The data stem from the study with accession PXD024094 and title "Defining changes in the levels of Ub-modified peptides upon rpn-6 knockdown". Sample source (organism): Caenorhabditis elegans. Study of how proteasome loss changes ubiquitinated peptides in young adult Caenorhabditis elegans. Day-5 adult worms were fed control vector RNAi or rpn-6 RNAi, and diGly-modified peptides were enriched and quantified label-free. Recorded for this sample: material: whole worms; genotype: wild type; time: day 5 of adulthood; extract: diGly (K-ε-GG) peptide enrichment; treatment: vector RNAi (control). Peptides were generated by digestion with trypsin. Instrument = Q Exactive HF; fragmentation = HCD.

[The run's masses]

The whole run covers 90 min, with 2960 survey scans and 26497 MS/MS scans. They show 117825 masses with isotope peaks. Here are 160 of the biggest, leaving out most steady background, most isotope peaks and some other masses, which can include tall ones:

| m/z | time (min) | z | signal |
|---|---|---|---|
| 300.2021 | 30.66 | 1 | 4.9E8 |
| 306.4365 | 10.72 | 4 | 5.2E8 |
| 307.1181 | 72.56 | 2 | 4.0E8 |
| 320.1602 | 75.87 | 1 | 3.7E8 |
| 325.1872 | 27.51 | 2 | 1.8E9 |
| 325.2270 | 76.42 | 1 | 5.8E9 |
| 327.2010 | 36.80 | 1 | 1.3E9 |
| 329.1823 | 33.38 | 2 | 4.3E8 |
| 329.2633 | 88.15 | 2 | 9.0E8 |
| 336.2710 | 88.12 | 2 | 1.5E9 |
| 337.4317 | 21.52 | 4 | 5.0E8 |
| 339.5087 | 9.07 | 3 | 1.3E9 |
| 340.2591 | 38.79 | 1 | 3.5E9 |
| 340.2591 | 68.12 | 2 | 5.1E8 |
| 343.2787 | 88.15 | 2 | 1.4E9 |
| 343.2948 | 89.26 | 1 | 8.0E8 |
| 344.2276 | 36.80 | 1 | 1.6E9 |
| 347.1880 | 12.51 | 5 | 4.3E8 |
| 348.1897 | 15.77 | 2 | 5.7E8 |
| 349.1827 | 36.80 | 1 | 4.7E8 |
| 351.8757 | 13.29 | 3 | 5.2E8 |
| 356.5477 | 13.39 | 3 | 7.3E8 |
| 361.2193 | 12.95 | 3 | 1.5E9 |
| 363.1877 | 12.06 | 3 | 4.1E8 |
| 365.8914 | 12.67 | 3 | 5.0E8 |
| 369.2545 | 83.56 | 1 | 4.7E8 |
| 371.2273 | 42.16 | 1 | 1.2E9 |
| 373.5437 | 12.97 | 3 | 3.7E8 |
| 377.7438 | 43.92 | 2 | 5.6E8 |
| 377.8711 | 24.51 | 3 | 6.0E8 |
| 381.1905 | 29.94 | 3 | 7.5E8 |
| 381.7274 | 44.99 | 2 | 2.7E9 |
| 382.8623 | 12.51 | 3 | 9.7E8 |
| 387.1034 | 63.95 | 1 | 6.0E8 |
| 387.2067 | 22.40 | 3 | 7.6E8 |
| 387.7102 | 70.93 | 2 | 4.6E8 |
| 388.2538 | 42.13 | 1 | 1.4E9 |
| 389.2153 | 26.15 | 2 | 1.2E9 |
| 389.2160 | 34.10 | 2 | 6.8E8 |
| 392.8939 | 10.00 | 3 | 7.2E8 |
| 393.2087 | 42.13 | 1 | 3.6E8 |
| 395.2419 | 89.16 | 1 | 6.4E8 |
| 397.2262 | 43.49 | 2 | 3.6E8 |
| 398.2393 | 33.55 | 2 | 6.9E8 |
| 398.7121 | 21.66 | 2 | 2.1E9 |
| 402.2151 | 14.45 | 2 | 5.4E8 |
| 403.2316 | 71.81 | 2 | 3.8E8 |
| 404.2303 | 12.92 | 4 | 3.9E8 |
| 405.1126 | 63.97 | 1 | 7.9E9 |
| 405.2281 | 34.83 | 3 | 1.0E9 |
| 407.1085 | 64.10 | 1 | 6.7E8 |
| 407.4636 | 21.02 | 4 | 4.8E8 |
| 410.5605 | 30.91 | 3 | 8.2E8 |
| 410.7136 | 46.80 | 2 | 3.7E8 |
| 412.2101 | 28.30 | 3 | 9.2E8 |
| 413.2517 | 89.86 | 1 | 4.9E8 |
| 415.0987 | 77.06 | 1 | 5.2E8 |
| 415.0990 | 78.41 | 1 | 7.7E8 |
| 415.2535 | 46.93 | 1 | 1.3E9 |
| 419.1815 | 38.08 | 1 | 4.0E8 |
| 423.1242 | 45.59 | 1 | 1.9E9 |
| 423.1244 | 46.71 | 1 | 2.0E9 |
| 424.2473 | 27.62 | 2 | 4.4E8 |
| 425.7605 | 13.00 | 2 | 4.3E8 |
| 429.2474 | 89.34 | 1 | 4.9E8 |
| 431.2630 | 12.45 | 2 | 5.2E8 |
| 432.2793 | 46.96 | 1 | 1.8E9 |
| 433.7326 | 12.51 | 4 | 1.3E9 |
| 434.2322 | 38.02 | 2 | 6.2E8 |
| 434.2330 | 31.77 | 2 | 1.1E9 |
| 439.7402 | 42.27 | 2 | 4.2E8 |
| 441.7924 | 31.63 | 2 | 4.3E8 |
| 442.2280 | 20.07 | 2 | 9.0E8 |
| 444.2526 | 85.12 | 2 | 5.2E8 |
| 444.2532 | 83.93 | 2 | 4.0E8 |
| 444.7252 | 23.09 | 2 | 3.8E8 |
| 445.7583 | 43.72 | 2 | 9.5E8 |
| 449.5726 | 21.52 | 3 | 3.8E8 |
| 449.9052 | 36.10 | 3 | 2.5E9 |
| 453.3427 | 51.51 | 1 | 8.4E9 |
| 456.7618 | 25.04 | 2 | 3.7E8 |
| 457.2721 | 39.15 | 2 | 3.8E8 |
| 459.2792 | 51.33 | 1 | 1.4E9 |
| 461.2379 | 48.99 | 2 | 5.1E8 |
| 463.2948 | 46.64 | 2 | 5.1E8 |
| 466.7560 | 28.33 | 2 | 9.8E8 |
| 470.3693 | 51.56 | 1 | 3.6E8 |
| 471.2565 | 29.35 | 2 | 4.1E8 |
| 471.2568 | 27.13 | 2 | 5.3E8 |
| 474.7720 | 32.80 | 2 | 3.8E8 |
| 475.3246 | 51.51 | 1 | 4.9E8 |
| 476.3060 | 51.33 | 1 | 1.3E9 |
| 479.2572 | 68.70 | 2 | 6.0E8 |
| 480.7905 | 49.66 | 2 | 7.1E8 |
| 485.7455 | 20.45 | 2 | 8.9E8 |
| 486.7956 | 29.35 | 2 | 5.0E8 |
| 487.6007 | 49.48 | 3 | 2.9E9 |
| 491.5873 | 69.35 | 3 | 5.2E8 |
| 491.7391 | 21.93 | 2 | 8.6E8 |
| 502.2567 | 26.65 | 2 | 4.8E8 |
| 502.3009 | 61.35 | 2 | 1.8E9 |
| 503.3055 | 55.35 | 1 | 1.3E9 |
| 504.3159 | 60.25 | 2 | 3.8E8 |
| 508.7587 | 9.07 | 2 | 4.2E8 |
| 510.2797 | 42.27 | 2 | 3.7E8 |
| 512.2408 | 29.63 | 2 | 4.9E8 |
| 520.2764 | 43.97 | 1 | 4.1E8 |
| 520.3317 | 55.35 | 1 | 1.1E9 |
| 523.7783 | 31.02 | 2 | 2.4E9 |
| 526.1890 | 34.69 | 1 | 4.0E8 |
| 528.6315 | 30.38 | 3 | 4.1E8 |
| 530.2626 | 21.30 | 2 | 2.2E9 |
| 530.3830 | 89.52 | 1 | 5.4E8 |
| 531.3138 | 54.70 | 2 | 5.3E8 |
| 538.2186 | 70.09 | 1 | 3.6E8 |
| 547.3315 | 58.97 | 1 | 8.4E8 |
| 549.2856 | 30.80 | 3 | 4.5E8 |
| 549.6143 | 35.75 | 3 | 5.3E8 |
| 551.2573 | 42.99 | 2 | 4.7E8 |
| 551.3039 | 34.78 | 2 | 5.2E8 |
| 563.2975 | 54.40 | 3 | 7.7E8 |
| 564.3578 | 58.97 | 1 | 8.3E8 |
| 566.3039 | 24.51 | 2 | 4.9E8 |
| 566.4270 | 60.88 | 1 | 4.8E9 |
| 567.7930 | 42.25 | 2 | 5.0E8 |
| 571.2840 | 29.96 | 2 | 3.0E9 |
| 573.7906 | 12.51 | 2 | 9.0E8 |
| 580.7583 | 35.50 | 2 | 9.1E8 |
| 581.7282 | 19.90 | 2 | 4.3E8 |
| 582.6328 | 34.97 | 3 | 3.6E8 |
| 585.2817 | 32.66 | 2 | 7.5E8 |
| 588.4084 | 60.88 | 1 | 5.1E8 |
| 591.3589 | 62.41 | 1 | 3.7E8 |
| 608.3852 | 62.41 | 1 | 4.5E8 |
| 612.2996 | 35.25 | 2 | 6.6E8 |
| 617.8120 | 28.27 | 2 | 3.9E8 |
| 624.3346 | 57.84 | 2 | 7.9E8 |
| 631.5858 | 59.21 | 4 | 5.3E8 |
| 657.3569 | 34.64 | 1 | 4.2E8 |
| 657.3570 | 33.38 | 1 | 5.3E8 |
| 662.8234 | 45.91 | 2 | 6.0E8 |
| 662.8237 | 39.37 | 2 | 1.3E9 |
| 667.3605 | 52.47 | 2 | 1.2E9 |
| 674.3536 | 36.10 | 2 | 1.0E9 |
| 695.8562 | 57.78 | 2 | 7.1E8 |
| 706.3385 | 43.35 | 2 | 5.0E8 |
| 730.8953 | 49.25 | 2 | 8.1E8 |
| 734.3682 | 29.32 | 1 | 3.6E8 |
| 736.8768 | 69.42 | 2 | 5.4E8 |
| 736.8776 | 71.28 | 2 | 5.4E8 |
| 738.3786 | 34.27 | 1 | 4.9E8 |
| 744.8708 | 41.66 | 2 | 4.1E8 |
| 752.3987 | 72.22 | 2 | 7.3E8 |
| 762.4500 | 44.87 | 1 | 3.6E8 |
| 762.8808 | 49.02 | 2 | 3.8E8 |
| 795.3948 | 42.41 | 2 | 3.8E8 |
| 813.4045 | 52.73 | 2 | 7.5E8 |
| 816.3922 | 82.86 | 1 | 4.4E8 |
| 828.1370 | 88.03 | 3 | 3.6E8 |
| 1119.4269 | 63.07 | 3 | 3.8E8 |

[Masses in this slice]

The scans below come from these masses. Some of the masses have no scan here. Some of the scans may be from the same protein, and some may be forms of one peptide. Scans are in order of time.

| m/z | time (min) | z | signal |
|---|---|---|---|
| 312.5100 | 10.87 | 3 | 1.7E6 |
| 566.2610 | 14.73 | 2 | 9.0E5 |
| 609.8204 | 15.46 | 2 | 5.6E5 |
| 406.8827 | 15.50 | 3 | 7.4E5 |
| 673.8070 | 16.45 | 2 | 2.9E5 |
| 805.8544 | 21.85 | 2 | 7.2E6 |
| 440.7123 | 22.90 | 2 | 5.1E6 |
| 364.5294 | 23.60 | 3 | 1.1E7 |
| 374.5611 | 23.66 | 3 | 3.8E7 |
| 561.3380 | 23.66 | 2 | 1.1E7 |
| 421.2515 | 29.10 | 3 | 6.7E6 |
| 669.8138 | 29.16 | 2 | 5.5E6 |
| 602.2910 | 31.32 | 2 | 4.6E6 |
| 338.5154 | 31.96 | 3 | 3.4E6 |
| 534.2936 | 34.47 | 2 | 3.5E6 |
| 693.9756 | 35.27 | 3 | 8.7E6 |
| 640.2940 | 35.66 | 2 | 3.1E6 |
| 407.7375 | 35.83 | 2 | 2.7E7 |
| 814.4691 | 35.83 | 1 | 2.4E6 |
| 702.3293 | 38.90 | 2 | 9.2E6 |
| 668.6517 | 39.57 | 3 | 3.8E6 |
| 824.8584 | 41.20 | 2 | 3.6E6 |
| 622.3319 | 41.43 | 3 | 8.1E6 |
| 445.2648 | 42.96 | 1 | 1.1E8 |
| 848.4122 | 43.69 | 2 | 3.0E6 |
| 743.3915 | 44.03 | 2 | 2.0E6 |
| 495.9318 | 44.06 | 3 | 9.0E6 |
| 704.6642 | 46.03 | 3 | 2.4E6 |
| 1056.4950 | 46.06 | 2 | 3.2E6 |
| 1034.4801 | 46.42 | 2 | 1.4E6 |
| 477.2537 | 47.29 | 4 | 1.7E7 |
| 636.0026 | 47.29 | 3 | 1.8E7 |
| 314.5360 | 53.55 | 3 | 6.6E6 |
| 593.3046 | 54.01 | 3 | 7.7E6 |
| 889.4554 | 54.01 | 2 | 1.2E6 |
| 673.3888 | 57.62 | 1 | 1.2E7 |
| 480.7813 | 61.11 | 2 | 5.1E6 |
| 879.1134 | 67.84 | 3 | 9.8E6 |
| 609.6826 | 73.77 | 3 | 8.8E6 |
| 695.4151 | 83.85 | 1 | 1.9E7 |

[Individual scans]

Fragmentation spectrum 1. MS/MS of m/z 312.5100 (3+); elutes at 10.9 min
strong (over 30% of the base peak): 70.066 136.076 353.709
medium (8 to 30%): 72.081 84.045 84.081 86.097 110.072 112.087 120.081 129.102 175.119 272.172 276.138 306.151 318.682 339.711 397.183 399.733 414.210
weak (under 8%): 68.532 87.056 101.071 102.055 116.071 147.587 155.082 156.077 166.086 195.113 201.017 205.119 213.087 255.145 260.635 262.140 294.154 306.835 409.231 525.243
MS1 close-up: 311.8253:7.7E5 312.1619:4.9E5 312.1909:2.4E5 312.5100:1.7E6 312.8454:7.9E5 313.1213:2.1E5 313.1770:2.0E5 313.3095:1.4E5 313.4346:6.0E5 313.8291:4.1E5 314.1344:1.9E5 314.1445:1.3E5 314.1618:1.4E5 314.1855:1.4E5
Peak annotations: 175.119: y1, 272.172: y2, 399.733: y6^2, 147.587: b2^2, 276.138: b4^2, 255.145: y2-NH3, 306.835: precursor-NH3^3, 414.210: int(RQE), 70.066: immonium P, 84.045: immonium E-H2O, 86.097: immonium L/I, 101.071: immonium Q, 102.055: immonium E, 110.072: immonium H, 112.087: immonium R-NH3
Likeliest peptide: HRQEIPR 0.98

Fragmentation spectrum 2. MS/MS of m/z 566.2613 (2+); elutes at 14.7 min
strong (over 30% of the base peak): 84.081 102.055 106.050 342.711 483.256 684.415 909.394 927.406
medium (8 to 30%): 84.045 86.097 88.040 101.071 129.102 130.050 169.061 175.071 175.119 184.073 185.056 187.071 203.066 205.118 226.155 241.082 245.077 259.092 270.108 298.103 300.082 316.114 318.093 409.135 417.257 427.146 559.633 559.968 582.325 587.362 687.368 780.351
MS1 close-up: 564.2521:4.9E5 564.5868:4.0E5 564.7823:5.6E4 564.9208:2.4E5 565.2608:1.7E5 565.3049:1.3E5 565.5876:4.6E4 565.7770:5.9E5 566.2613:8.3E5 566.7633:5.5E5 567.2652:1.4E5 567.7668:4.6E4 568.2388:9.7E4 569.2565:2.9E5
Peak annotations: 106.050: y1, 205.118: y2, 687.368: y6, 187.071: b2, 316.114: b3, 927.406: b8, 88.040: y1-H2O, 169.061: b2-H2O, 298.103: b3-H2O, 427.146: b4-H2O, 780.351: b7-H2O, 909.394: b8-H2O, 102.055: a1, 483.256: int(EPKQ), 582.325: int(PKQEV), 84.045: immonium E-H2O, 84.081: immonium K-NH3, 101.071: immonium Q
Likeliest peptide: EGEEPKQEVS 0.99

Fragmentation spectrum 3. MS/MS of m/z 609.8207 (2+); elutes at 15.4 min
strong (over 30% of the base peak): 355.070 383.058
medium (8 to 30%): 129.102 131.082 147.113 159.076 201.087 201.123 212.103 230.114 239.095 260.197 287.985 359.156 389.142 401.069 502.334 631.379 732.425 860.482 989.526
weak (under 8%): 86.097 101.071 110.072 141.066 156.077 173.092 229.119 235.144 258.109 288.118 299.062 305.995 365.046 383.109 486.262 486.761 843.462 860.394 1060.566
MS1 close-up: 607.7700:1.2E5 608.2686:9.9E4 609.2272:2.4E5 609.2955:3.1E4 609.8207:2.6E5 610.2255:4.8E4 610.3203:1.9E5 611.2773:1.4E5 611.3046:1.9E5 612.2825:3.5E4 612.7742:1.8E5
Peak annotations: 147.113: y1, 260.197: y2, 502.334: y3, 631.379: y4, 732.425: y5, 860.482: y6, 989.526: y7, 1060.566: y8, 159.076: b2, 230.114: b3, 359.156: b4, 129.102: y1-H2O, 843.462: y6-NH3, 486.262: y7-H2O^2, 141.066: b2-H2O, 212.103: b3-H2O, 131.082: a2, 173.092: int(AE-CO), 201.087: int(AE), 258.109: int(EQ), 288.118: int(SAE), 86.097: immonium L/I, 101.071: immonium Q, 486.761: y7-H2O^2 isotope
Likeliest peptide: ASAEQTEK(gg)LK 0.99

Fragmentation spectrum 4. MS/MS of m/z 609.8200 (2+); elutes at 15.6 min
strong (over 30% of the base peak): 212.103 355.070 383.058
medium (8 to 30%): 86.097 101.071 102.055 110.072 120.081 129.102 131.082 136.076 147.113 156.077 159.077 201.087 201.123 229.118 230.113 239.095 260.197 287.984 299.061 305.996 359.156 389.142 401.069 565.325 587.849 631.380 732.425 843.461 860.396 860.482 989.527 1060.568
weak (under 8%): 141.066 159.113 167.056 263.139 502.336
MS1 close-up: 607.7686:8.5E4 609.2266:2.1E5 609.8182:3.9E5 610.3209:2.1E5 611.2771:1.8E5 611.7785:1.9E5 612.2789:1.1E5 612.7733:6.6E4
The same precursor as scan 3 and at about the same time. The peaks in common include scan 3's y1, y2, y3, y4, y5, y6, y7 and y8.
Peak annotations: 147.113: y1, 260.197: y2, 502.336: y3, 631.380: y4, 732.425: y5, 860.482: y6, 989.527: y7, 1060.568: y8, 159.077: b2, 230.113: b3, 359.156: b4, 129.102: y1-H2O, 843.461: y6-NH3, 141.066: b2-H2O, 212.103: b3-H2O, 131.082: a2, 86.097: immonium L/I, 101.071: immonium Q, 102.055: immonium E
Likeliest peptide: ASAEQTEK(gg)LK 0.99

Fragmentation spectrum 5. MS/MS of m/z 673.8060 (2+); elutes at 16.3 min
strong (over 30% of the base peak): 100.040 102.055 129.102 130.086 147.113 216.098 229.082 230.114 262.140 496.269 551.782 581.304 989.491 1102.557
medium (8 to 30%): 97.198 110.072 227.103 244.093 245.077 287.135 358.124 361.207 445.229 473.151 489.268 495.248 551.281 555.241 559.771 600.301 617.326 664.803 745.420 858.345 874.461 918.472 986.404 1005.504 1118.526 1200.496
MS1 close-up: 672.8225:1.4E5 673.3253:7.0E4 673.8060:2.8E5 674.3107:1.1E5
Peak annotations: 147.113: y1, 262.140: y2, 361.207: y3, 489.268: y4, 617.326: y5, 745.420: y6, 874.461: y7, 989.491: y8, 495.248: y8^2, 1118.526: y9, 559.771: y9^2, 100.040: b1, 229.082: b2, 358.124: b3, 473.151: b4, 858.345: b7, 986.404: b8, 1200.496: b10, 129.102: y1-H2O, 130.086: y1-NH3, 600.301: y5-NH3, 664.803: precursor-H2O^2, 245.077: int(ED), 102.055: immonium E
Likeliest peptide: (ac)-GEEDEKQQVDK 0.99

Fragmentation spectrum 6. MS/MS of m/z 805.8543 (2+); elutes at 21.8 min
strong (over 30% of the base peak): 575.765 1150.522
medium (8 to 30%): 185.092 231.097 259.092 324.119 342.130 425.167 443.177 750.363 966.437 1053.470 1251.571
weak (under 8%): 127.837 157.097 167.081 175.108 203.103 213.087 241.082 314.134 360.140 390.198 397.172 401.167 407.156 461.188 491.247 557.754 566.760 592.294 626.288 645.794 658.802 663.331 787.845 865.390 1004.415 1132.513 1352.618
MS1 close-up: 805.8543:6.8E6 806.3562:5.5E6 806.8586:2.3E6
Peak annotations: 390.198: y3, 491.247: y4, 592.294: y5, 663.331: y6, 750.363: y7, 865.390: y8, 966.437: y9, 1053.470: y10, 1150.522: y11, 575.765: y11^2, 1251.571: y12, 626.288: y12^2, 1352.618: y13, 259.092: b2, 360.140: b3, 461.188: b4, 1132.513: y11-H2O, 566.760: y11-H2O^2, 241.082: b2-H2O, 342.130: b3-H2O, 443.177: b4-H2O, 231.097: a2, 157.097: int(PS-CO), 167.081: int(PS-H2O), 175.108: int(TT-CO), 185.092: int(PS), 203.103: int(TT), 401.167: int(PSTD)
Likeliest peptide: EETTPSTDSATTNEK 0.99

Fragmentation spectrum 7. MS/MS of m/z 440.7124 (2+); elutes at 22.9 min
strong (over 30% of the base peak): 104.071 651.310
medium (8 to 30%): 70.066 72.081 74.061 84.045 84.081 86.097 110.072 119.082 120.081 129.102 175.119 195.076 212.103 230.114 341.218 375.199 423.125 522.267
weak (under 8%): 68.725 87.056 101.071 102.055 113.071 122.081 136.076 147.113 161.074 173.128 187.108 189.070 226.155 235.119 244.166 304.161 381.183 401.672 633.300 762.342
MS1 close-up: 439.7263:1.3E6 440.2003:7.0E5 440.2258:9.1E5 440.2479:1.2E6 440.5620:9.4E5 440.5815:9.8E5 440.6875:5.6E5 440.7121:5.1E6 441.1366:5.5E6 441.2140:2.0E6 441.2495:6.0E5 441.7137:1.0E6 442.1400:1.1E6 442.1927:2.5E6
Peak annotations: 175.119: y1, 304.161: y2, 375.199: y3, 522.267: y4, 651.310: y5, 230.114: b2, 633.300: y5-H2O, 762.342: y6-NH3, 381.183: y6-H2O^2, 212.103: b2-H2O, 74.061: a1, 84.045: immonium E-H2O, 101.071: immonium Q, 102.055: immonium E, 120.081: immonium F
Likeliest peptide: TQEFAER 0.99

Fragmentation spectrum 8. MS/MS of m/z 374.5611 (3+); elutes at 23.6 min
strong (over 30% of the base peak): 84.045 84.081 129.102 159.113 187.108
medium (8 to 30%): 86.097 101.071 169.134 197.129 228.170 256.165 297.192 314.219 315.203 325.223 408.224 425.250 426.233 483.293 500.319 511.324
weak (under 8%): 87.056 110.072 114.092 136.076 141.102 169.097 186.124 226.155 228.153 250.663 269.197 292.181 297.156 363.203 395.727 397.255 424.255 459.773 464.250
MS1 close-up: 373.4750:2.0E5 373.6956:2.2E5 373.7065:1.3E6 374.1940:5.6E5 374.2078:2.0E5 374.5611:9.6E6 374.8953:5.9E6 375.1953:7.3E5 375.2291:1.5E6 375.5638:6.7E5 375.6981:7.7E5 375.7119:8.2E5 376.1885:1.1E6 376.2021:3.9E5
Peak annotations: 511.324: y5, 256.165: y5^2, 187.108: b2, 315.203: b3, 483.293: b5, 169.097: b2-H2O, 297.192: b3-H2O, 395.727: b8-NH3^2, 459.773: b9-NH3^2, 159.113: a2, 297.156: int(PAQ), 325.223: int(VKP), 425.250: int(KPAQ), 84.045: immonium Q-NH3, 84.081: immonium K-NH3, 101.071: immonium Q
Likeliest peptide: SVKPAQPVKPA 0.75; alternatively none of these 0.25

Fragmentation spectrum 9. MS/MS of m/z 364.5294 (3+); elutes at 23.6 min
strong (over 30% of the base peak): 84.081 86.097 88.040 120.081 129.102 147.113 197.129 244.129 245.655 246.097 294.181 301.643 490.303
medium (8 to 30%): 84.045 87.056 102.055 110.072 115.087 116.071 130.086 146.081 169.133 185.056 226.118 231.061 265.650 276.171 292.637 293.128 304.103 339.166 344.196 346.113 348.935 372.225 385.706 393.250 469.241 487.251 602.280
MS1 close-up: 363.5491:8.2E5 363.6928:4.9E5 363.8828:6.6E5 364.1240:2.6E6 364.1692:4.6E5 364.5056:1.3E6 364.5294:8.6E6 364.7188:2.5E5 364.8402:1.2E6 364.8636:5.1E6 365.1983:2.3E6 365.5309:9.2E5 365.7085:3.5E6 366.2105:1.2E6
Peak annotations: 147.113: y1, 294.181: y2, 393.250: y3, 197.129: y3^2, 490.303: y4, 245.655: y4^2, 231.061: b2, 487.251: b4, 244.129: b4^2, 602.280: b5, 301.643: b5^2, 129.102: y1-H2O, 130.086: y1-NH3, 276.171: y2-H2O, 469.241: b4-H2O, 292.637: b5-H2O^2, 293.128: b5-NH3^2, 88.040: a1, 344.196: int(PVF), 372.225: int(DKK), 84.081: immonium K-NH3, 120.081: immonium F
Likeliest peptide: DDKKDPVFK 0.99

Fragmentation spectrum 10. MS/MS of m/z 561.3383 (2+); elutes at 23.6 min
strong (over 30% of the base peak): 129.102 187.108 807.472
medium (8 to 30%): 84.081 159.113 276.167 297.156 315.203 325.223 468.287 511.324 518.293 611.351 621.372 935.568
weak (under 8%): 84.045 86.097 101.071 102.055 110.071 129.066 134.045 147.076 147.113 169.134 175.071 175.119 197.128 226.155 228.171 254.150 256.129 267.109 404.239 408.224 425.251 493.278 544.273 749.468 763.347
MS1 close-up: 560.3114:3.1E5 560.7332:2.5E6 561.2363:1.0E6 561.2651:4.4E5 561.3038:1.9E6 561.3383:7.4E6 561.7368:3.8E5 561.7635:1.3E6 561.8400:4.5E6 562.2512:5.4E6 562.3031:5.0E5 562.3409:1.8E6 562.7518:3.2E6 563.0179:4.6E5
Peak annotations: 511.324: y5, 187.108: b2, 315.203: b3, 611.351: b6, 807.472: b8, 404.239: b8^2, 935.568: b9, 468.287: b9^2, 159.113: a2, 169.134: int(PV-CO), 197.128: int(PV), 226.155: int(KP), 228.171: int(VK), 297.156: int(PAQ), 325.223: int(VKP), 425.251: int(KPAQ), 493.278: int(PAQPV), 621.372: int(PAQPVK), 84.045: immonium Q-NH3, 84.081: immonium K-NH3, 101.071: immonium Q
Likeliest peptide: SVKPAQPVKPA 0.98

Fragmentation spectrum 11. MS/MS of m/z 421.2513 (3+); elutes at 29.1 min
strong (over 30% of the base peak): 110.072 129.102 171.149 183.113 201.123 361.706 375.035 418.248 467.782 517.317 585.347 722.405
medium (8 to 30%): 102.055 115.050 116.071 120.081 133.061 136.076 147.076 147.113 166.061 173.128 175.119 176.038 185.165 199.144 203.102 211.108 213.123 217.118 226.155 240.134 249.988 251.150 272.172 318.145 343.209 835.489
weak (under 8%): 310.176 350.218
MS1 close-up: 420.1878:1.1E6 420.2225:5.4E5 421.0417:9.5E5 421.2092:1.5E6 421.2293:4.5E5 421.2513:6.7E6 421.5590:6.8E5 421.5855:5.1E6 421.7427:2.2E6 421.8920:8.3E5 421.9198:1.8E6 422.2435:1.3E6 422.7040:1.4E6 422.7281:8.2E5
Peak annotations: 175.119: y1, 272.172: y2, 343.209: y3, 585.347: y4, 722.405: y5, 361.706: y5^2, 835.489: y6, 418.248: y6^2, 467.782: y7^2, 517.317: y8^2, 211.108: b2-H2O, 310.176: b3-H2O, 102.055: a1, 201.123: a2, 171.149: int(VV-CO), 199.144: int(VV), 251.150: int(IH), 350.218: int(VIH), 110.072: immonium H
Likeliest peptide: EVVVIHK(gg)APR 0.99

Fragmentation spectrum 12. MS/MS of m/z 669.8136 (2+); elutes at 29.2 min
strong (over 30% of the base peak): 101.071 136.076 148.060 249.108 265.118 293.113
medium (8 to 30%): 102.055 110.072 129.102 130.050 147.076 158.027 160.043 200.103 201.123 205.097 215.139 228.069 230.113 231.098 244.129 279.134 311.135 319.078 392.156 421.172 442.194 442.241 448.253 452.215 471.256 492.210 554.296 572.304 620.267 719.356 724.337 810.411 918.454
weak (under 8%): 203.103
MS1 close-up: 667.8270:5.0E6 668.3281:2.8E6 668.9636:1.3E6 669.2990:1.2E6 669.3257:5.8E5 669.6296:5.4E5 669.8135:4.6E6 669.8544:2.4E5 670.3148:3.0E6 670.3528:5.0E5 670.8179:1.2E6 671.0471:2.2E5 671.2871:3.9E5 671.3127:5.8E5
Peak annotations: 148.060: y1, 249.108: y2, 719.356: y5, 918.454: y7, 293.113: b2, 421.172: b3, 492.210: b4, 620.267: b5, 130.050: y1-H2O, 231.098: y2-H2O, 265.118: a2, 200.103: int(QA), 215.139: int(LT), 442.241: int(AQK(gg)), 471.256: int(K(gg)DL), 572.304: int(K(gg)DLT), 101.071: immonium Q, 102.055: immonium E, 136.076: immonium Y
Likeliest peptide: YEQAQK(gg)DLTE 0.99

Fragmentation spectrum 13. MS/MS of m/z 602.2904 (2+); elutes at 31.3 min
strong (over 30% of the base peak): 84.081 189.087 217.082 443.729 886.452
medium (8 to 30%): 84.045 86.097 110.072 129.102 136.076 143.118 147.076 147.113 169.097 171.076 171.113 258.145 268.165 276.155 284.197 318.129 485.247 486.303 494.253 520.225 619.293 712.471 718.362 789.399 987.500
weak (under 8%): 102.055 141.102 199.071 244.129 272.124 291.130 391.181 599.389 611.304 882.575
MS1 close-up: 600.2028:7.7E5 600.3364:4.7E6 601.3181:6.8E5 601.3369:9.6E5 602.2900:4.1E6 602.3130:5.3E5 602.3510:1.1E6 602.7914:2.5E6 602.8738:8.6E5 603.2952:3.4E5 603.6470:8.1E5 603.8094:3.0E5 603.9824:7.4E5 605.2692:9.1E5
Peak annotations: 147.113: y1, 276.155: y2, 391.181: y3, 520.225: y4, 619.293: y5, 718.362: y6, 789.399: y7, 886.452: y8, 443.729: y8^2, 987.500: y9, 494.253: y9^2, 217.082: b2, 318.129: b3, 129.102: y1-H2O, 258.145: y2-H2O, 485.247: y9-H2O^2, 199.071: b2-H2O, 189.087: a2, 141.102: int(PA-CO), 143.118: int(AV-CO), 169.097: int(PA), 171.113: int(AV), 268.165: int(PAV), 611.304: int(PAVVED), 84.045: immonium E-H2O, 84.081: immonium K-NH3, 102.055: immonium E
Likeliest peptide: SETPAVVEDEK 0.99

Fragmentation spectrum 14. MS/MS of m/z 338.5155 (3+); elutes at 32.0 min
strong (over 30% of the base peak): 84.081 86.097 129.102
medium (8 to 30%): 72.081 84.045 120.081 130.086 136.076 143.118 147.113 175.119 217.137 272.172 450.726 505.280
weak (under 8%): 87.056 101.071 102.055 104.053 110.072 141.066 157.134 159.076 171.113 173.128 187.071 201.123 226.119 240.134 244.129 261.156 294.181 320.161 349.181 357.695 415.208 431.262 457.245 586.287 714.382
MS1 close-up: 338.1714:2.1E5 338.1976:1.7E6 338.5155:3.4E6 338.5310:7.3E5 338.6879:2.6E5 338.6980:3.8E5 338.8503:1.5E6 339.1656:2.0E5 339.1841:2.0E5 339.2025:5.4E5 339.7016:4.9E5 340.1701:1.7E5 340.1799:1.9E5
Peak annotations: 147.113: y1, 294.181: y2, 457.245: y3, 586.287: y4, 714.382: y5, 357.695: y5^2, 415.208: y6^2, 450.726: y7^2, 129.102: y1-H2O, 130.086: y1-NH3, 349.181: y5-NH3^2, 157.134: a2, 159.076: int(AD-CO), 187.071: int(AD), 244.129: int(DK), 84.045: immonium E-H2O, 84.081: immonium K-NH3, 86.097: immonium L/I, 102.055: immonium E, 120.081: immonium F, 136.076: immonium Y
Likeliest peptide: LADKEYFK 0.99

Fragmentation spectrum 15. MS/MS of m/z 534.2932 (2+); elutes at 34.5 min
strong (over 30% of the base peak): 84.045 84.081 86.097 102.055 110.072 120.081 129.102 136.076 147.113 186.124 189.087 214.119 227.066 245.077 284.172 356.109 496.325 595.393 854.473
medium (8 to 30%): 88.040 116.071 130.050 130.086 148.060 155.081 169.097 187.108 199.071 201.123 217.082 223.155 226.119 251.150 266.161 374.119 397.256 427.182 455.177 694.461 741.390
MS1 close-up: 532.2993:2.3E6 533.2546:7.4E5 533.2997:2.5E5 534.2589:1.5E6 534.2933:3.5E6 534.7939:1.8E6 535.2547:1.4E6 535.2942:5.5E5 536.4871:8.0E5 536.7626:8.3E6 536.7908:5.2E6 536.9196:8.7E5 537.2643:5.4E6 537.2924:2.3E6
Peak annotations: 147.113: y1, 284.172: y2, 397.256: y3, 496.325: y4, 595.393: y5, 694.461: y6, 245.077: b2, 374.119: b3, 129.102: y1-H2O, 130.086: y1-NH3, 266.161: y2-H2O, 227.066: b2-H2O, 356.109: b3-H2O, 455.177: b4-H2O, 102.055: a1, 217.082: a2, 223.155: int(IH-CO), 251.150: int(IH), 84.045: immonium E-H2O, 84.081: immonium K-NH3, 86.097: immonium L/I, 88.040: immonium D, 110.072: immonium H
Likeliest peptide: EDEVVVIHK 0.99

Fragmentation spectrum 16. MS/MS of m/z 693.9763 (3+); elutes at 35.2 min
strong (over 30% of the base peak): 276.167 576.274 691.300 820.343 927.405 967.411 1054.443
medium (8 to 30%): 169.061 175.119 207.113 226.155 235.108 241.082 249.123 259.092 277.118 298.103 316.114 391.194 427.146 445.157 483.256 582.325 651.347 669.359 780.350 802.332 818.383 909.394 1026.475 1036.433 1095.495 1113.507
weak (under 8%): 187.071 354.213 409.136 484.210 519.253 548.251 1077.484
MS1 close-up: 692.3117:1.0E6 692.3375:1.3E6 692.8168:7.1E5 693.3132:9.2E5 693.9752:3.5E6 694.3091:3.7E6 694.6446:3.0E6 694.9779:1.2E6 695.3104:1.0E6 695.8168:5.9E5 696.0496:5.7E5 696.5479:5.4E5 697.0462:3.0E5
Against scan 2, this peptide measures about 948.40 Da heavier. Shared peaks include that scan's b2, b3 and b8. Moved by the same mass: scan 2's y1 to 1054.443 (y9 here).
Peak annotations: 175.119: y1, 276.167: y2, 391.194: y3, 519.253: y4, 576.274: y5, 691.300: y6, 820.343: y7, 967.411: y8, 484.210: y8^2, 1054.443: y9, 818.383: y14^2, 187.071: b2, 316.114: b3, 445.157: b4, 927.405: b8, 1026.475: b9, 1113.507: b10, 802.332: y7-H2O, 1036.433: y9-H2O, 169.061: b2-H2O, 298.103: b3-H2O, 427.146: b4-H2O, 780.350: b7-H2O, 909.394: b8-H2O, 1095.495: b10-H2O, 548.251: b10-H2O^2, 207.113: int(SF-CO), 226.155: int(PK), 235.108: int(SF), 241.082: int(EE-H2O), 249.123: int(FE-CO), 259.092: int(EE), 277.118: int(FE), 354.213: int(PKQ), 483.256: int(EPKQ), 582.325: int(PKQEV), 669.359: int(PKQEVS)
Likeliest peptide: EGEEPKQEVSFEDGQDTR 0.99

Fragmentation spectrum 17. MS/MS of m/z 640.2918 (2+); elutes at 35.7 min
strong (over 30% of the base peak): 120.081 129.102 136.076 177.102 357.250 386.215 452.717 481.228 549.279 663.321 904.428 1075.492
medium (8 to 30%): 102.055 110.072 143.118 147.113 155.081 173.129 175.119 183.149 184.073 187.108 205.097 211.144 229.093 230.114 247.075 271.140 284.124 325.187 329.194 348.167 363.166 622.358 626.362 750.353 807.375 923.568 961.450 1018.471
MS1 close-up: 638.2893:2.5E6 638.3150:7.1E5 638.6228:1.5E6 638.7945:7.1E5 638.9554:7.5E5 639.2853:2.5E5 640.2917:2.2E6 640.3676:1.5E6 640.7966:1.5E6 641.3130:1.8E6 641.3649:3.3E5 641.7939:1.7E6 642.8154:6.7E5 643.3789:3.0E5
Peak annotations: 175.119: y1, 329.194: y3, 386.215: y4, 549.279: y5, 663.321: y6, 750.353: y7, 807.375: y8, 904.428: y9, 452.717: y9^2, 961.450: y10, 481.228: y10^2, 1018.471: y11, 1075.492: y12, 205.097: b2, 177.102: a2, 155.081: int(GP), 120.081: immonium F, 136.076: immonium Y
Likeliest peptide: GFGGGPGSNYGPGR 0.99

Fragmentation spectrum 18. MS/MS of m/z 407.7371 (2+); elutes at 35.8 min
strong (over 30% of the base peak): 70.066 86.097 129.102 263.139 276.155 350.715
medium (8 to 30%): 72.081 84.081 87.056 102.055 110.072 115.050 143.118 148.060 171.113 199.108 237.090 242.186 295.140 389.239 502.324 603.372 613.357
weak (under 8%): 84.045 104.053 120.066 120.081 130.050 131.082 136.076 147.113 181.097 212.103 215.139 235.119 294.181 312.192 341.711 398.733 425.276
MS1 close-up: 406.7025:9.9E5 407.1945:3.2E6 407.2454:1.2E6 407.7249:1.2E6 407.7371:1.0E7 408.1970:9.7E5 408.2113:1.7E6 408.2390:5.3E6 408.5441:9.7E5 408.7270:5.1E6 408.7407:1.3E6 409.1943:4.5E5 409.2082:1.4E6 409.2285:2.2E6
Peak annotations: 148.060: y1, 276.155: y2, 389.239: y3, 502.324: y4, 603.372: y5, 350.715: y6^2, 115.050: b2, 212.103: b3, 130.050: y1-H2O, 341.711: y6-H2O^2, 295.140: b4-H2O, 87.056: a2, 398.733: precursor-H2O^2, 171.113: int(PT-CO), 181.097: int(PT-H2O), 199.108: int(PT), 215.139: int(TI), 242.186: int(IK), 294.181: int(PTI-H2O), 312.192: int(PTI), 425.276: int(PTII), 70.066: immonium P, 84.045: immonium E-H2O, 84.081: immonium K-NH3, 86.097: immonium L/I, 102.055: immonium E
Likeliest peptide: GGPTIIKE 0.99

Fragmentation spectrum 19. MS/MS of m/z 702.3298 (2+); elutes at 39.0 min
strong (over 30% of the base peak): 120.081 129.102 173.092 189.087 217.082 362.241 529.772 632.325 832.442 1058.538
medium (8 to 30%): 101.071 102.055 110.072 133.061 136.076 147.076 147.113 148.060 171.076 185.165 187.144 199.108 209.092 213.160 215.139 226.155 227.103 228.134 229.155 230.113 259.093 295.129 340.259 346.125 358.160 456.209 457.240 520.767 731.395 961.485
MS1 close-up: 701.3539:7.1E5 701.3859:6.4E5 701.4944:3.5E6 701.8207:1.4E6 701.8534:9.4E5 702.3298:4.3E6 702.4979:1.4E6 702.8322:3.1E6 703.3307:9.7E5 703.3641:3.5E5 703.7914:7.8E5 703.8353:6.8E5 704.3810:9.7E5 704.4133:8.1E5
Peak annotations: 147.113: y1, 632.325: y6, 731.395: y7, 832.442: y8, 961.485: y9, 1058.538: y10, 529.772: y10^2, 217.082: b2, 346.125: b3, 129.102: y1-H2O, 229.155: y2-NH3, 520.767: y10-H2O^2, 189.087: a2, 199.108: int(EP-CO), 209.092: int(EP-H2O), 227.103: int(EP), 259.093: int(EE), 102.055: immonium E
Likeliest peptide: SEEPETVADEAVK 0.99

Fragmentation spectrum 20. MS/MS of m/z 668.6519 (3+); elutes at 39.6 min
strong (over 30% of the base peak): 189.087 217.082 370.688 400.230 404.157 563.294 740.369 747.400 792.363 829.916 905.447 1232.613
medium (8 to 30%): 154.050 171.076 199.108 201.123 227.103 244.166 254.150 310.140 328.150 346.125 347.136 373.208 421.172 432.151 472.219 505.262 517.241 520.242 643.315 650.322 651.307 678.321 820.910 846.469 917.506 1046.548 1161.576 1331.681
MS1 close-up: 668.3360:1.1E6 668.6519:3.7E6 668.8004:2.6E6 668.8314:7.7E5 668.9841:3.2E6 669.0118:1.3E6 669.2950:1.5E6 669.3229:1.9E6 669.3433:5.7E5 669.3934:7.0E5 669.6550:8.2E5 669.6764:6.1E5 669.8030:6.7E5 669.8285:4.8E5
Against scan 19, the neutral mass is about 600.29 Da heavier. The peaks in common include scan 19's b2 and b3. Moved by the same mass, divided by the ion's charge: that scan's y1 to 747.400 (y5 here), y6 to 1232.613 (y10 here), y7 to 1331.681 (y11 here), y10^2 to 829.916 (y14^2 here).
Peak annotations: 505.262: y4, 747.400: y5, 846.469: y6, 917.506: y7, 1046.548: y8, 1161.576: y9, 1232.613: y10, 1331.681: y11, 829.916: y14^2, 217.082: b2, 346.125: b3, 820.910: y14-H2O^2, 792.363: b14-NH3^2, 189.087: a2, 199.108: int(EP-CO), 201.123: int(TV), 227.103: int(EP), 310.140: int(PET-H2O), 328.150: int(PET)
Likeliest peptide: SEEPETVADEAVK(gg)TEQK 0.99

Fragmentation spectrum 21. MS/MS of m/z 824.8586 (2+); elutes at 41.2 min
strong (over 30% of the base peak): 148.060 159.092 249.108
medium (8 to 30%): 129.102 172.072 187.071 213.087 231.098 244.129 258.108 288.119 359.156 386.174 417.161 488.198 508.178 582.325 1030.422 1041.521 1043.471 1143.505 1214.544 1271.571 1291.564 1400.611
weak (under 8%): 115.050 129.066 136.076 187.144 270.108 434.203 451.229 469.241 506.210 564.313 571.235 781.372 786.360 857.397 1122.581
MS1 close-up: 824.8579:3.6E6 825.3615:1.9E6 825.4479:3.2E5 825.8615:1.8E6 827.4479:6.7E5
Peak annotations: 148.060: y1, 249.108: y2, 506.210: y5, 1291.564: y12, 172.072: b2, 786.360: b7, 1030.422: b9, 1143.505: b10, 1214.544: b11, 1271.571: b12, 1400.611: b13, 231.098: y2-H2O, 417.161: y4-H2O, 488.198: y5-H2O, 129.066: int(AG), 187.071: int(GE), 244.129: int(KD), 258.108: int(AGE), 270.108: int(GET-H2O), 288.119: int(GET), 359.156: int(AGET), 159.092: immonium W
Likeliest peptide: GNWGDQKDELAGETE 0.99

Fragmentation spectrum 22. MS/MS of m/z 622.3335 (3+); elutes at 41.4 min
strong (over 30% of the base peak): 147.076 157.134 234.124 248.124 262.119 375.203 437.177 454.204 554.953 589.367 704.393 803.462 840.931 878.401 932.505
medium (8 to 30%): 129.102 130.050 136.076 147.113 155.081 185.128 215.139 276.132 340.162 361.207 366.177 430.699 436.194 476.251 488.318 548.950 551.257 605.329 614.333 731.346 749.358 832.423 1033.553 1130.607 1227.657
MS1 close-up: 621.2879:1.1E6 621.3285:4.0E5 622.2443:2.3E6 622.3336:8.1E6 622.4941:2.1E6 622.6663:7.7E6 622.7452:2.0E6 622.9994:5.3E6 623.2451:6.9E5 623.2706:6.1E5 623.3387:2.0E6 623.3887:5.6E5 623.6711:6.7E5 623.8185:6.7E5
Peak annotations: 147.113: y1, 488.318: y3, 589.367: y4, 704.393: y5, 803.462: y6, 932.505: y7, 1033.553: y8, 1130.607: y9, 1227.657: y10, 614.333: y10^2, 840.931: y16^2, 185.128: b2, 129.102: y1-H2O, 605.329: y10-H2O^2, 157.134: a2, 155.081: int(PG), 340.162: int(PGAN), 454.204: int(PGANGG)
Likeliest peptide: AIPGANGGPPTEVDTK(gg)VK 0.99

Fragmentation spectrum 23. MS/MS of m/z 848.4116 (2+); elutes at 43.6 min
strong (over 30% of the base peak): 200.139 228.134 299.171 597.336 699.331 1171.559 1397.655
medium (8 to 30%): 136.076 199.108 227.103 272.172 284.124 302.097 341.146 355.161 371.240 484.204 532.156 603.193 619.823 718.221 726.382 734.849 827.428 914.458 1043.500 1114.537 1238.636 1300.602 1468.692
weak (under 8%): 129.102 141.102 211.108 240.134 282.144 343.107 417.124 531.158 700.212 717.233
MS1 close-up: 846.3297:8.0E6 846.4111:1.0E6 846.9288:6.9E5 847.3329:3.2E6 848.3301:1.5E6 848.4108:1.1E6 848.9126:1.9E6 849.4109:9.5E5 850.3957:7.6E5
Peak annotations: 272.172: y2, 371.240: y3, 597.336: y5, 726.382: y6, 827.428: y7, 914.458: y8, 1043.500: y9, 1114.537: y10, 1171.559: y11, 1300.602: y12, 1397.655: y13, 699.331: y13^2, 1468.692: y14, 734.849: y14^2, 228.134: b2, 299.171: b3, 211.108: b2-NH3, 282.144: b3-NH3, 200.139: a2, 199.108: int(PE-CO), 227.103: int(PE), 284.124: int(PEG), 355.161: int(APEG), 484.204: int(PEGAE)
Likeliest peptide: NIAPEGAESTEPEVPR 0.99

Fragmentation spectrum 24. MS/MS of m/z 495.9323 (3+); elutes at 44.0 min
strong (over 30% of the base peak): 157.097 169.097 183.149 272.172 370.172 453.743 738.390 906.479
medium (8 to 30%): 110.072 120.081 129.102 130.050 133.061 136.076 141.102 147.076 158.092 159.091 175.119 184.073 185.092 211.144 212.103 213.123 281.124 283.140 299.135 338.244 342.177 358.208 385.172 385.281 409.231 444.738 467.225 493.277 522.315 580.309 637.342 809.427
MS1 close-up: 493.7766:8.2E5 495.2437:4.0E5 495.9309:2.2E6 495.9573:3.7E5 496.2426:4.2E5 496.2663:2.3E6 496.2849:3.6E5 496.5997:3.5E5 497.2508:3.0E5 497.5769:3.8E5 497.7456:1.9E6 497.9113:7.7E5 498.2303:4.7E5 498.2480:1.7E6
Peak annotations: 175.119: y1, 272.172: y2, 409.231: y3, 522.315: y4, 637.342: y5, 738.390: y6, 809.427: y7, 906.479: y8, 453.743: y8^2, 185.092: b2, 299.135: b3, 370.172: b4, 467.225: b5, 580.309: b6, 158.092: y1-NH3, 444.738: y8-H2O^2, 281.124: b3-H2O, 157.097: a2, 342.177: a4, 141.102: int(AP-CO), 169.097: int(AP), 183.149: int(PI-CO), 211.144: int(PI), 212.103: int(PN), 283.140: int(PNA), 385.172: int(PATD), 493.277: int(PNAPI), 110.072: immonium H
Likeliest peptide: SPNAPIPATDLHPR 0.98

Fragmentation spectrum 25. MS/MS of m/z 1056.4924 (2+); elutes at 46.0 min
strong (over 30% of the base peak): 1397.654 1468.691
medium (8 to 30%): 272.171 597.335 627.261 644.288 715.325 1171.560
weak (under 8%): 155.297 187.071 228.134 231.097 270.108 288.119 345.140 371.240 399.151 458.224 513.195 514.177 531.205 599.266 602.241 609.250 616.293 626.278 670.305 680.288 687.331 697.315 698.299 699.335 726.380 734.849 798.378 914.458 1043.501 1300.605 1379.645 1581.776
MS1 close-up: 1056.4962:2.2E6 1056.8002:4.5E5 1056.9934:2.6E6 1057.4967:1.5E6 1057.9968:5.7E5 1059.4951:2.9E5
Relative to scan 23, this peptide measures about 416.16 Da heavier. Shared peaks include that scan's y8, y9, y11, y12, y13, y13^2, y14 and y14^2. Moved by the same mass: scan 23's b2 to 644.288 (b6 here), b3 to 715.325 (b7 here).
Peak annotations: 272.171: y2, 371.240: y3, 597.335: y5, 726.380: y6, 914.458: y8, 1043.501: y9, 1171.560: y11, 1300.605: y12, 1397.654: y13, 699.335: y13^2, 1468.691: y14, 734.849: y14^2, 1581.776: y15, 187.071: b2, 288.119: b3, 531.205: b5, 644.288: b6, 715.325: b7, 1379.645: y13-H2O, 270.108: b3-H2O, 399.151: b4-H2O, 513.195: b5-H2O, 514.177: b5-NH3, 626.278: b6-H2O, 627.261: b6-NH3, 697.315: b7-H2O, 698.299: b7-NH3, 616.293: a6, 687.331: a7, 228.134: int(NI), 231.097: int(ET), 345.140: int(TEN), 458.224: int(TENI)
Likeliest peptide: GETENIAPEGAESTEPEVPR 0.99

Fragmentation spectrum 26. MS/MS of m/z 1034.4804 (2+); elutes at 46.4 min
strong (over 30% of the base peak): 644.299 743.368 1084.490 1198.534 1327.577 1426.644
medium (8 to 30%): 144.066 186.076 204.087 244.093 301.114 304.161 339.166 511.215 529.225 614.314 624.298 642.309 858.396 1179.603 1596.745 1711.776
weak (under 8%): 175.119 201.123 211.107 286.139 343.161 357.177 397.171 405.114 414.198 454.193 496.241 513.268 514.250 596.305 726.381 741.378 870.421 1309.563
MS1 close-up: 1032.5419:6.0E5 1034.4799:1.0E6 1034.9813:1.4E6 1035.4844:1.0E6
Peak annotations: 175.119: y1, 304.161: y2, 644.299: y5, 743.368: y6, 858.396: y7, 1084.490: y9, 1198.534: y10, 1327.577: y11, 1426.644: y12, 1596.745: y14, 1711.776: y15, 357.177: b3, 529.225: b5, 642.309: b6, 741.378: b7, 870.421: b8, 1309.563: y11-H2O, 211.107: b2-H2O, 339.166: b3-H2O, 454.193: b4-H2O, 511.215: b5-H2O, 624.298: b6-H2O, 201.123: a2, 614.314: a6, 244.093: int(QD), 286.139: int(DGI), 301.114: int(QDG), 343.161: int(VQD), 414.198: int(QDGI)
Likeliest peptide: EVQDGIVENPEDVPQDER 0.99

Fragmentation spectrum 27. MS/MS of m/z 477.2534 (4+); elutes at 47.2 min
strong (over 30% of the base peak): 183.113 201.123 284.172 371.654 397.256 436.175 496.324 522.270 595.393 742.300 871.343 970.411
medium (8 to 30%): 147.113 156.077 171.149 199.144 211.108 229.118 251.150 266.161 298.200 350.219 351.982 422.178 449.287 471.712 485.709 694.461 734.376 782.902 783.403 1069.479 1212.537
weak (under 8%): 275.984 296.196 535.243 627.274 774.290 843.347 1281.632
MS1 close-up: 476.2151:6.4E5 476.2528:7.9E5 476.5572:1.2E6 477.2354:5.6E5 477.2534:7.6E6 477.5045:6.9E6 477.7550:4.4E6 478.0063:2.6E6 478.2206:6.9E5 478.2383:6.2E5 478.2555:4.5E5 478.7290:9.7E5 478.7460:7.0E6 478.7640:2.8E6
Compared with scan 15, this peptide measures about 838.41 Da heavier. Shared peaks include that scan's y1, y2, y3, y4, y5 and y6. Moved by the same mass: that scan's b3 to 1212.537 (b10 here).
Peak annotations: 147.113: y1, 284.172: y2, 397.256: y3, 496.324: y4, 595.393: y5, 298.200: y5^2, 694.461: y6, 734.376: y12^2, 782.902: y13^2, 522.270: y13^3, 229.118: b2, 1212.537: b10, 266.161: y2-H2O, 211.108: b2-H2O, 201.123: a2, 171.149: int(VV-CO), 199.144: int(VV), 251.150: int(IH), 350.219: int(VIH), 449.287: int(VVIH), 627.274: int(PDREE), 742.300: int(PDREED), 783.403: y13^2 isotope
Likeliest peptide: EVIPDREEDEVVVIHK 0.99

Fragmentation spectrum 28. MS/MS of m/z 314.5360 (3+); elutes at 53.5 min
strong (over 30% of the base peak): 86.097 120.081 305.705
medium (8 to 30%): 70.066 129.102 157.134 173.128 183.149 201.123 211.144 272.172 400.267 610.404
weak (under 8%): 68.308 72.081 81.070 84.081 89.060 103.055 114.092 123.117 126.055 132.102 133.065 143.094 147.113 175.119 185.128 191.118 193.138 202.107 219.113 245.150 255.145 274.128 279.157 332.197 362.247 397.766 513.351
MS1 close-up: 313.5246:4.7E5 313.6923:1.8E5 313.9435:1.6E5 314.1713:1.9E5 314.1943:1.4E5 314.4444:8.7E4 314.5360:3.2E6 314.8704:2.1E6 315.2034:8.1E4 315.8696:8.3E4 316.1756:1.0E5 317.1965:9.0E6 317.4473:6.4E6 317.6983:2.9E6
Peak annotations: 175.119: y1, 272.172: y2, 400.267: y3, 513.351: y4, 610.404: y5, 305.705: y5^2, 362.247: y6^2, 397.766: y7^2, 219.113: b2, 332.197: b3, 255.145: y2-NH3, 191.118: a2, 157.134: int(AL-CO), 183.149: int(LP-CO), 185.128: int(AL), 211.144: int(LP), 70.066: immonium P, 84.081: immonium K-NH3, 86.097: immonium L/I, 120.081: immonium F
Likeliest peptide: FALPIKPR 0.99

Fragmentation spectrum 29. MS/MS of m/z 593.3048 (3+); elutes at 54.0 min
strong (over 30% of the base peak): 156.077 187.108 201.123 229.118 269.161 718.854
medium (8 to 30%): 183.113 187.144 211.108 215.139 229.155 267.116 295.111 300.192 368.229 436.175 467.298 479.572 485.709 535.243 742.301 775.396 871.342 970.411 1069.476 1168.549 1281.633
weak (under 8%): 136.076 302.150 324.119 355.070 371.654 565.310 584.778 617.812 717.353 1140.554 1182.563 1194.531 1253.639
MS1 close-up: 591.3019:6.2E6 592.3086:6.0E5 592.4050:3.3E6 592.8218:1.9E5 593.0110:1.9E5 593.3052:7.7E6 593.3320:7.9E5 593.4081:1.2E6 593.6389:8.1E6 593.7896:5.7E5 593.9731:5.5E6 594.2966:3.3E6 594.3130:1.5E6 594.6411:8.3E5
Compared with scan 27, this peptide measures about 128.09 Da lighter. The peaks in common include that scan's b2. Moved by the same mass, divided by the ion's charge: scan 27's y2 to 156.077 (y1 here), y3 to 269.161 (y2 here), y4 to 368.229 (y3 here), y5 to 467.298 (y4 here), y13^2 to 718.854 (y12^2 here).
Peak annotations: 156.077: y1, 269.161: y2, 368.229: y3, 467.298: y4, 718.854: y12^2, 479.572: y12^3, 775.396: y13^2, 229.118: b2, 211.108: b2-H2O, 1194.531: b10-H2O, 201.123: a2, 742.301: int(PDREED)
Likeliest peptide: EVIPDREEDEVVVIH 0.90

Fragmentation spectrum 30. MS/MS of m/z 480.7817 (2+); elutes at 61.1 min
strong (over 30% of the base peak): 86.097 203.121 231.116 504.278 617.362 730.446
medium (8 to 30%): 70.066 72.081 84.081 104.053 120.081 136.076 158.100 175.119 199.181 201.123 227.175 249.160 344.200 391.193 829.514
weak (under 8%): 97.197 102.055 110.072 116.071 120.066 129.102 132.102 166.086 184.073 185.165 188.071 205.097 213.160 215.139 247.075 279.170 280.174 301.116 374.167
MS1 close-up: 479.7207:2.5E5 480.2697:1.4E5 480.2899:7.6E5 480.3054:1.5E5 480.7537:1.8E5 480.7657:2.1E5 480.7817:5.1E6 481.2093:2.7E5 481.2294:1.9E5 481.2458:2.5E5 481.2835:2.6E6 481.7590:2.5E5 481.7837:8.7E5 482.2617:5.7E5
Peak annotations: 175.119: y1, 391.193: y3, 504.278: y4, 617.362: y5, 730.446: y6, 829.514: y7, 231.116: b2, 344.200: b3, 374.167: y3-NH3, 203.121: a2, 185.165: int(VL-CO), 199.181: int(LI-CO), 213.160: int(VL), 215.139: int(IT), 227.175: int(LI), 72.081: immonium V, 86.097: immonium L/I, 104.053: immonium M
Likeliest peptide: MVLIITDR 0.99

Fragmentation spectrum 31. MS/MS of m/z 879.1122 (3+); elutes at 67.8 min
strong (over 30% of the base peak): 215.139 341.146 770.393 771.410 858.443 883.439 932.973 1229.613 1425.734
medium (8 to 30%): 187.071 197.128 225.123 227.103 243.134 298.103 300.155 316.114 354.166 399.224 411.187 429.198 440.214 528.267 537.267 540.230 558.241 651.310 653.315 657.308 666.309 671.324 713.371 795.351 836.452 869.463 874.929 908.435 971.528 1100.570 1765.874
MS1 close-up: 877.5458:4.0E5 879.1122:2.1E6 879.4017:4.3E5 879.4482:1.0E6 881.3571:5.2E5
Peak annotations: 771.410: y5, 858.443: y6, 971.528: y7, 1100.570: y8, 1229.613: y9, 1425.734: y11, 713.371: y11^2, 1765.874: y14, 883.439: y14^2, 932.973: y15^2, 243.134: b2, 429.198: b4, 558.241: b5, 671.324: b6, 770.393: b7, 869.463: b8, 874.929: y14-NH3^2, 225.123: b2-H2O, 354.166: b3-H2O, 411.187: b4-H2O, 540.230: b5-H2O, 653.315: b6-H2O, 215.139: a2, 187.071: int(EG), 197.128: int(VP), 227.103: int(PE), 298.103: int(EGE-H2O), 300.155: int(IEG), 316.114: int(EGE), 341.146: int(PEN), 399.224: int(GELV), 440.214: int(VPEN), 537.267: int(PENPV), 666.309: int(PENPVE)
Likeliest peptide: EIEGELVVPENPVEEISPEQK(gg)R selected as M+1 0.99

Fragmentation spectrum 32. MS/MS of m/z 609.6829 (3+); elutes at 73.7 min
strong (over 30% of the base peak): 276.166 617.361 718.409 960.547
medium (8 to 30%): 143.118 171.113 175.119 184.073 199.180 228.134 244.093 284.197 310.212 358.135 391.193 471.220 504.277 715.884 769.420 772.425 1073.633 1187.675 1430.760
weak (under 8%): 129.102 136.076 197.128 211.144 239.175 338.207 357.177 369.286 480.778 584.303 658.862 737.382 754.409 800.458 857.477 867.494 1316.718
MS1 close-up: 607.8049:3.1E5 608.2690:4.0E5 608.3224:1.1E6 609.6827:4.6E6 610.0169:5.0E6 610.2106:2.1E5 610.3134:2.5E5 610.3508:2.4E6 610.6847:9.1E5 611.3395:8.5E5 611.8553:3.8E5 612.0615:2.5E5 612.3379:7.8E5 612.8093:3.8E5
Peak annotations: 175.119: y1, 276.166: y2, 391.193: y3, 504.277: y4, 617.361: y5, 718.409: y6, 960.547: y7, 480.778: y7^2, 1073.633: y8, 1187.675: y9, 1316.718: y10, 658.862: y10^2, 1430.760: y11, 715.884: y11^2, 772.425: y12^2, 857.477: y14^2, 171.113: b2, 284.197: b3, 754.409: b7, 867.494: b8, 737.382: b7-NH3, 143.118: a2, 228.134: int(IN), 244.093: int(NE), 357.177: int(INE), 358.135: int(NEN), 471.220: int(INEN)
Likeliest peptide: IGIINENIK(gg)TLIDTR 0.99

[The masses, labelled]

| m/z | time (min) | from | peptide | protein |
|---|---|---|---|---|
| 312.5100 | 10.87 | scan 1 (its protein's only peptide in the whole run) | HRQEIPR | lim-8 (rests on one peptide) |
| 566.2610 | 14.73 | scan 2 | EGEEPKQEVS | vig-1 |
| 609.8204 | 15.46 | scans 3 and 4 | ASAEQTEK(gg)LK | nasp-2 |
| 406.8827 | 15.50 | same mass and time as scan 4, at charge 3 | ASAEQTEK(gg)LK | nasp-2 |
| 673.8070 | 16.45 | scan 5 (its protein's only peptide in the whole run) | (ac)-GEEDEKQQVDK | Nascent polypeptide-associated complex subunit alpha-like UBA domain-containing protein (G5ECC1) (rests on one peptide) |
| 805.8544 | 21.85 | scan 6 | EETTPSTDSATTNEK | nasp-2 |
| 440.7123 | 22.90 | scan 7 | TQEFAER | fln-2 |
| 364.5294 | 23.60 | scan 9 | DDKKDPVFK | EF-hand domain-containing protein (P91423) |
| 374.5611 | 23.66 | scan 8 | SVKPAQPVKPA (uncertain) | vig-1, if the peptide is right |
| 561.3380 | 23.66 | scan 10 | SVKPAQPVKPA | vig-1 |
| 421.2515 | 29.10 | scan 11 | EVVVIHK(gg)APR | vig-1 |
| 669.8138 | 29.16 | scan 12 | YEQAQK(gg)DLTE | nasp-2 |
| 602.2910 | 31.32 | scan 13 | SETPAVVEDEK | nasp-2 |
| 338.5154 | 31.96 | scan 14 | LADKEYFK | ril-1 |
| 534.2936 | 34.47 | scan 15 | EDEVVVIHK | vig-1 |
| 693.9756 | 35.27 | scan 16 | EGEEPKQEVSFEDGQDTR | vig-1 |
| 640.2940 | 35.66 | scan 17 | GFGGGPGSNYGPGR | fipr-21 |
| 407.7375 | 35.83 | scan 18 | GGPTIIKE | fipr-21 |
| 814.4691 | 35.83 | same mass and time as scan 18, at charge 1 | GGPTIIKE | fipr-21 |
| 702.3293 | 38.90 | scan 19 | SEEPETVADEAVK | nasp-2 |
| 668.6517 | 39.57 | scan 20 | SEEPETVADEAVK(gg)TEQK | nasp-2 |
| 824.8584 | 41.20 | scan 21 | GNWGDQKDELAGETE | vig-1 |
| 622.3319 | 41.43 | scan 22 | AIPGANGGPPTEVDTK(gg)VK | fln-2 |
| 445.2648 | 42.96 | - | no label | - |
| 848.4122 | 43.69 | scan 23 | NIAPEGAESTEPEVPR | vig-1 |
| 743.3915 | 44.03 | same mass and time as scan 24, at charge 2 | SPNAPIPATDLHPR | ril-1 |
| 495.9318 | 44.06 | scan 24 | SPNAPIPATDLHPR | ril-1 |
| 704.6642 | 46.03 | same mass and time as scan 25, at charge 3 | GETENIAPEGAESTEPEVPR | vig-1 |
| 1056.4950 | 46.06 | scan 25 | GETENIAPEGAESTEPEVPR | vig-1 |
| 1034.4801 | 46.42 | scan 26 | EVQDGIVENPEDVPQDER | nasp-2 |
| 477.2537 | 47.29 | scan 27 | EVIPDREEDEVVVIHK | vig-1 |
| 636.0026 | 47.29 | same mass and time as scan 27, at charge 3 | EVIPDREEDEVVVIHK | vig-1 |
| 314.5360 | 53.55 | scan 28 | FALPIKPR | ril-1 |
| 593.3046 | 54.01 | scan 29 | EVIPDREEDEVVVIH | vig-1 |
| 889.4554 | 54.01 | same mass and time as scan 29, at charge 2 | EVIPDREEDEVVVIH | vig-1 |
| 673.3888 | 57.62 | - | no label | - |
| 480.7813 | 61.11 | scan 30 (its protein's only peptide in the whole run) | MVLIITDR | vps-13a (rests on one peptide) |
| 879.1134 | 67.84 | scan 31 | EIEGELVVPENPVEEISPEQK(gg)R selected as M+1 | nasp-2 |
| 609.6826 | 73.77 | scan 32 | IGIINENIK(gg)TLIDTR | fln-2 |
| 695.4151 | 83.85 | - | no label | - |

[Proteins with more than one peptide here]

- Scans 2, 10, 11, 15, 16, 21, 23, 25, 27 and 29: 10 peptides of Hyaluronan/mRNA-binding protein domain-containing protein (vig-1, H2KYR1). These scans cover residues 45-55, 134-151, 203-233 and 291-309 of its 378 residues. Scan 8 may belong here too.
- Scans 3, 4, 6, 12, 13, 19, 20, 26 and 31: 8 peptides of Tetratricopeptide SHNi-TPR domain-containing protein (nasp-2, O17687). These scans cover residues 37-51, 83-93, 113-134, 216-233, 248-264, 395-404 and 496-505 of its 582 residues.
- Scans 7, 22 and 32: 3 peptides of Calponin-homology (CH) domain-containing protein (fln-2, D0VWL6). These scans cover residues 1315-1321, 1863-1880 and 3363-3377 of its 3611 residues.
- Scans 14, 24 and 28: 3 peptides of RNAi-Induced Longevity (ril-1, O17694). These scans cover residues 26-39, 82-89 and 116-123 of its 139 residues.
- Scans 17 and 18: 2 peptides of FIP (Fungus-Induced Protein) Related (fipr-21, Q20277). These scans cover residues 48-61 and 98-105 of its 112 residues.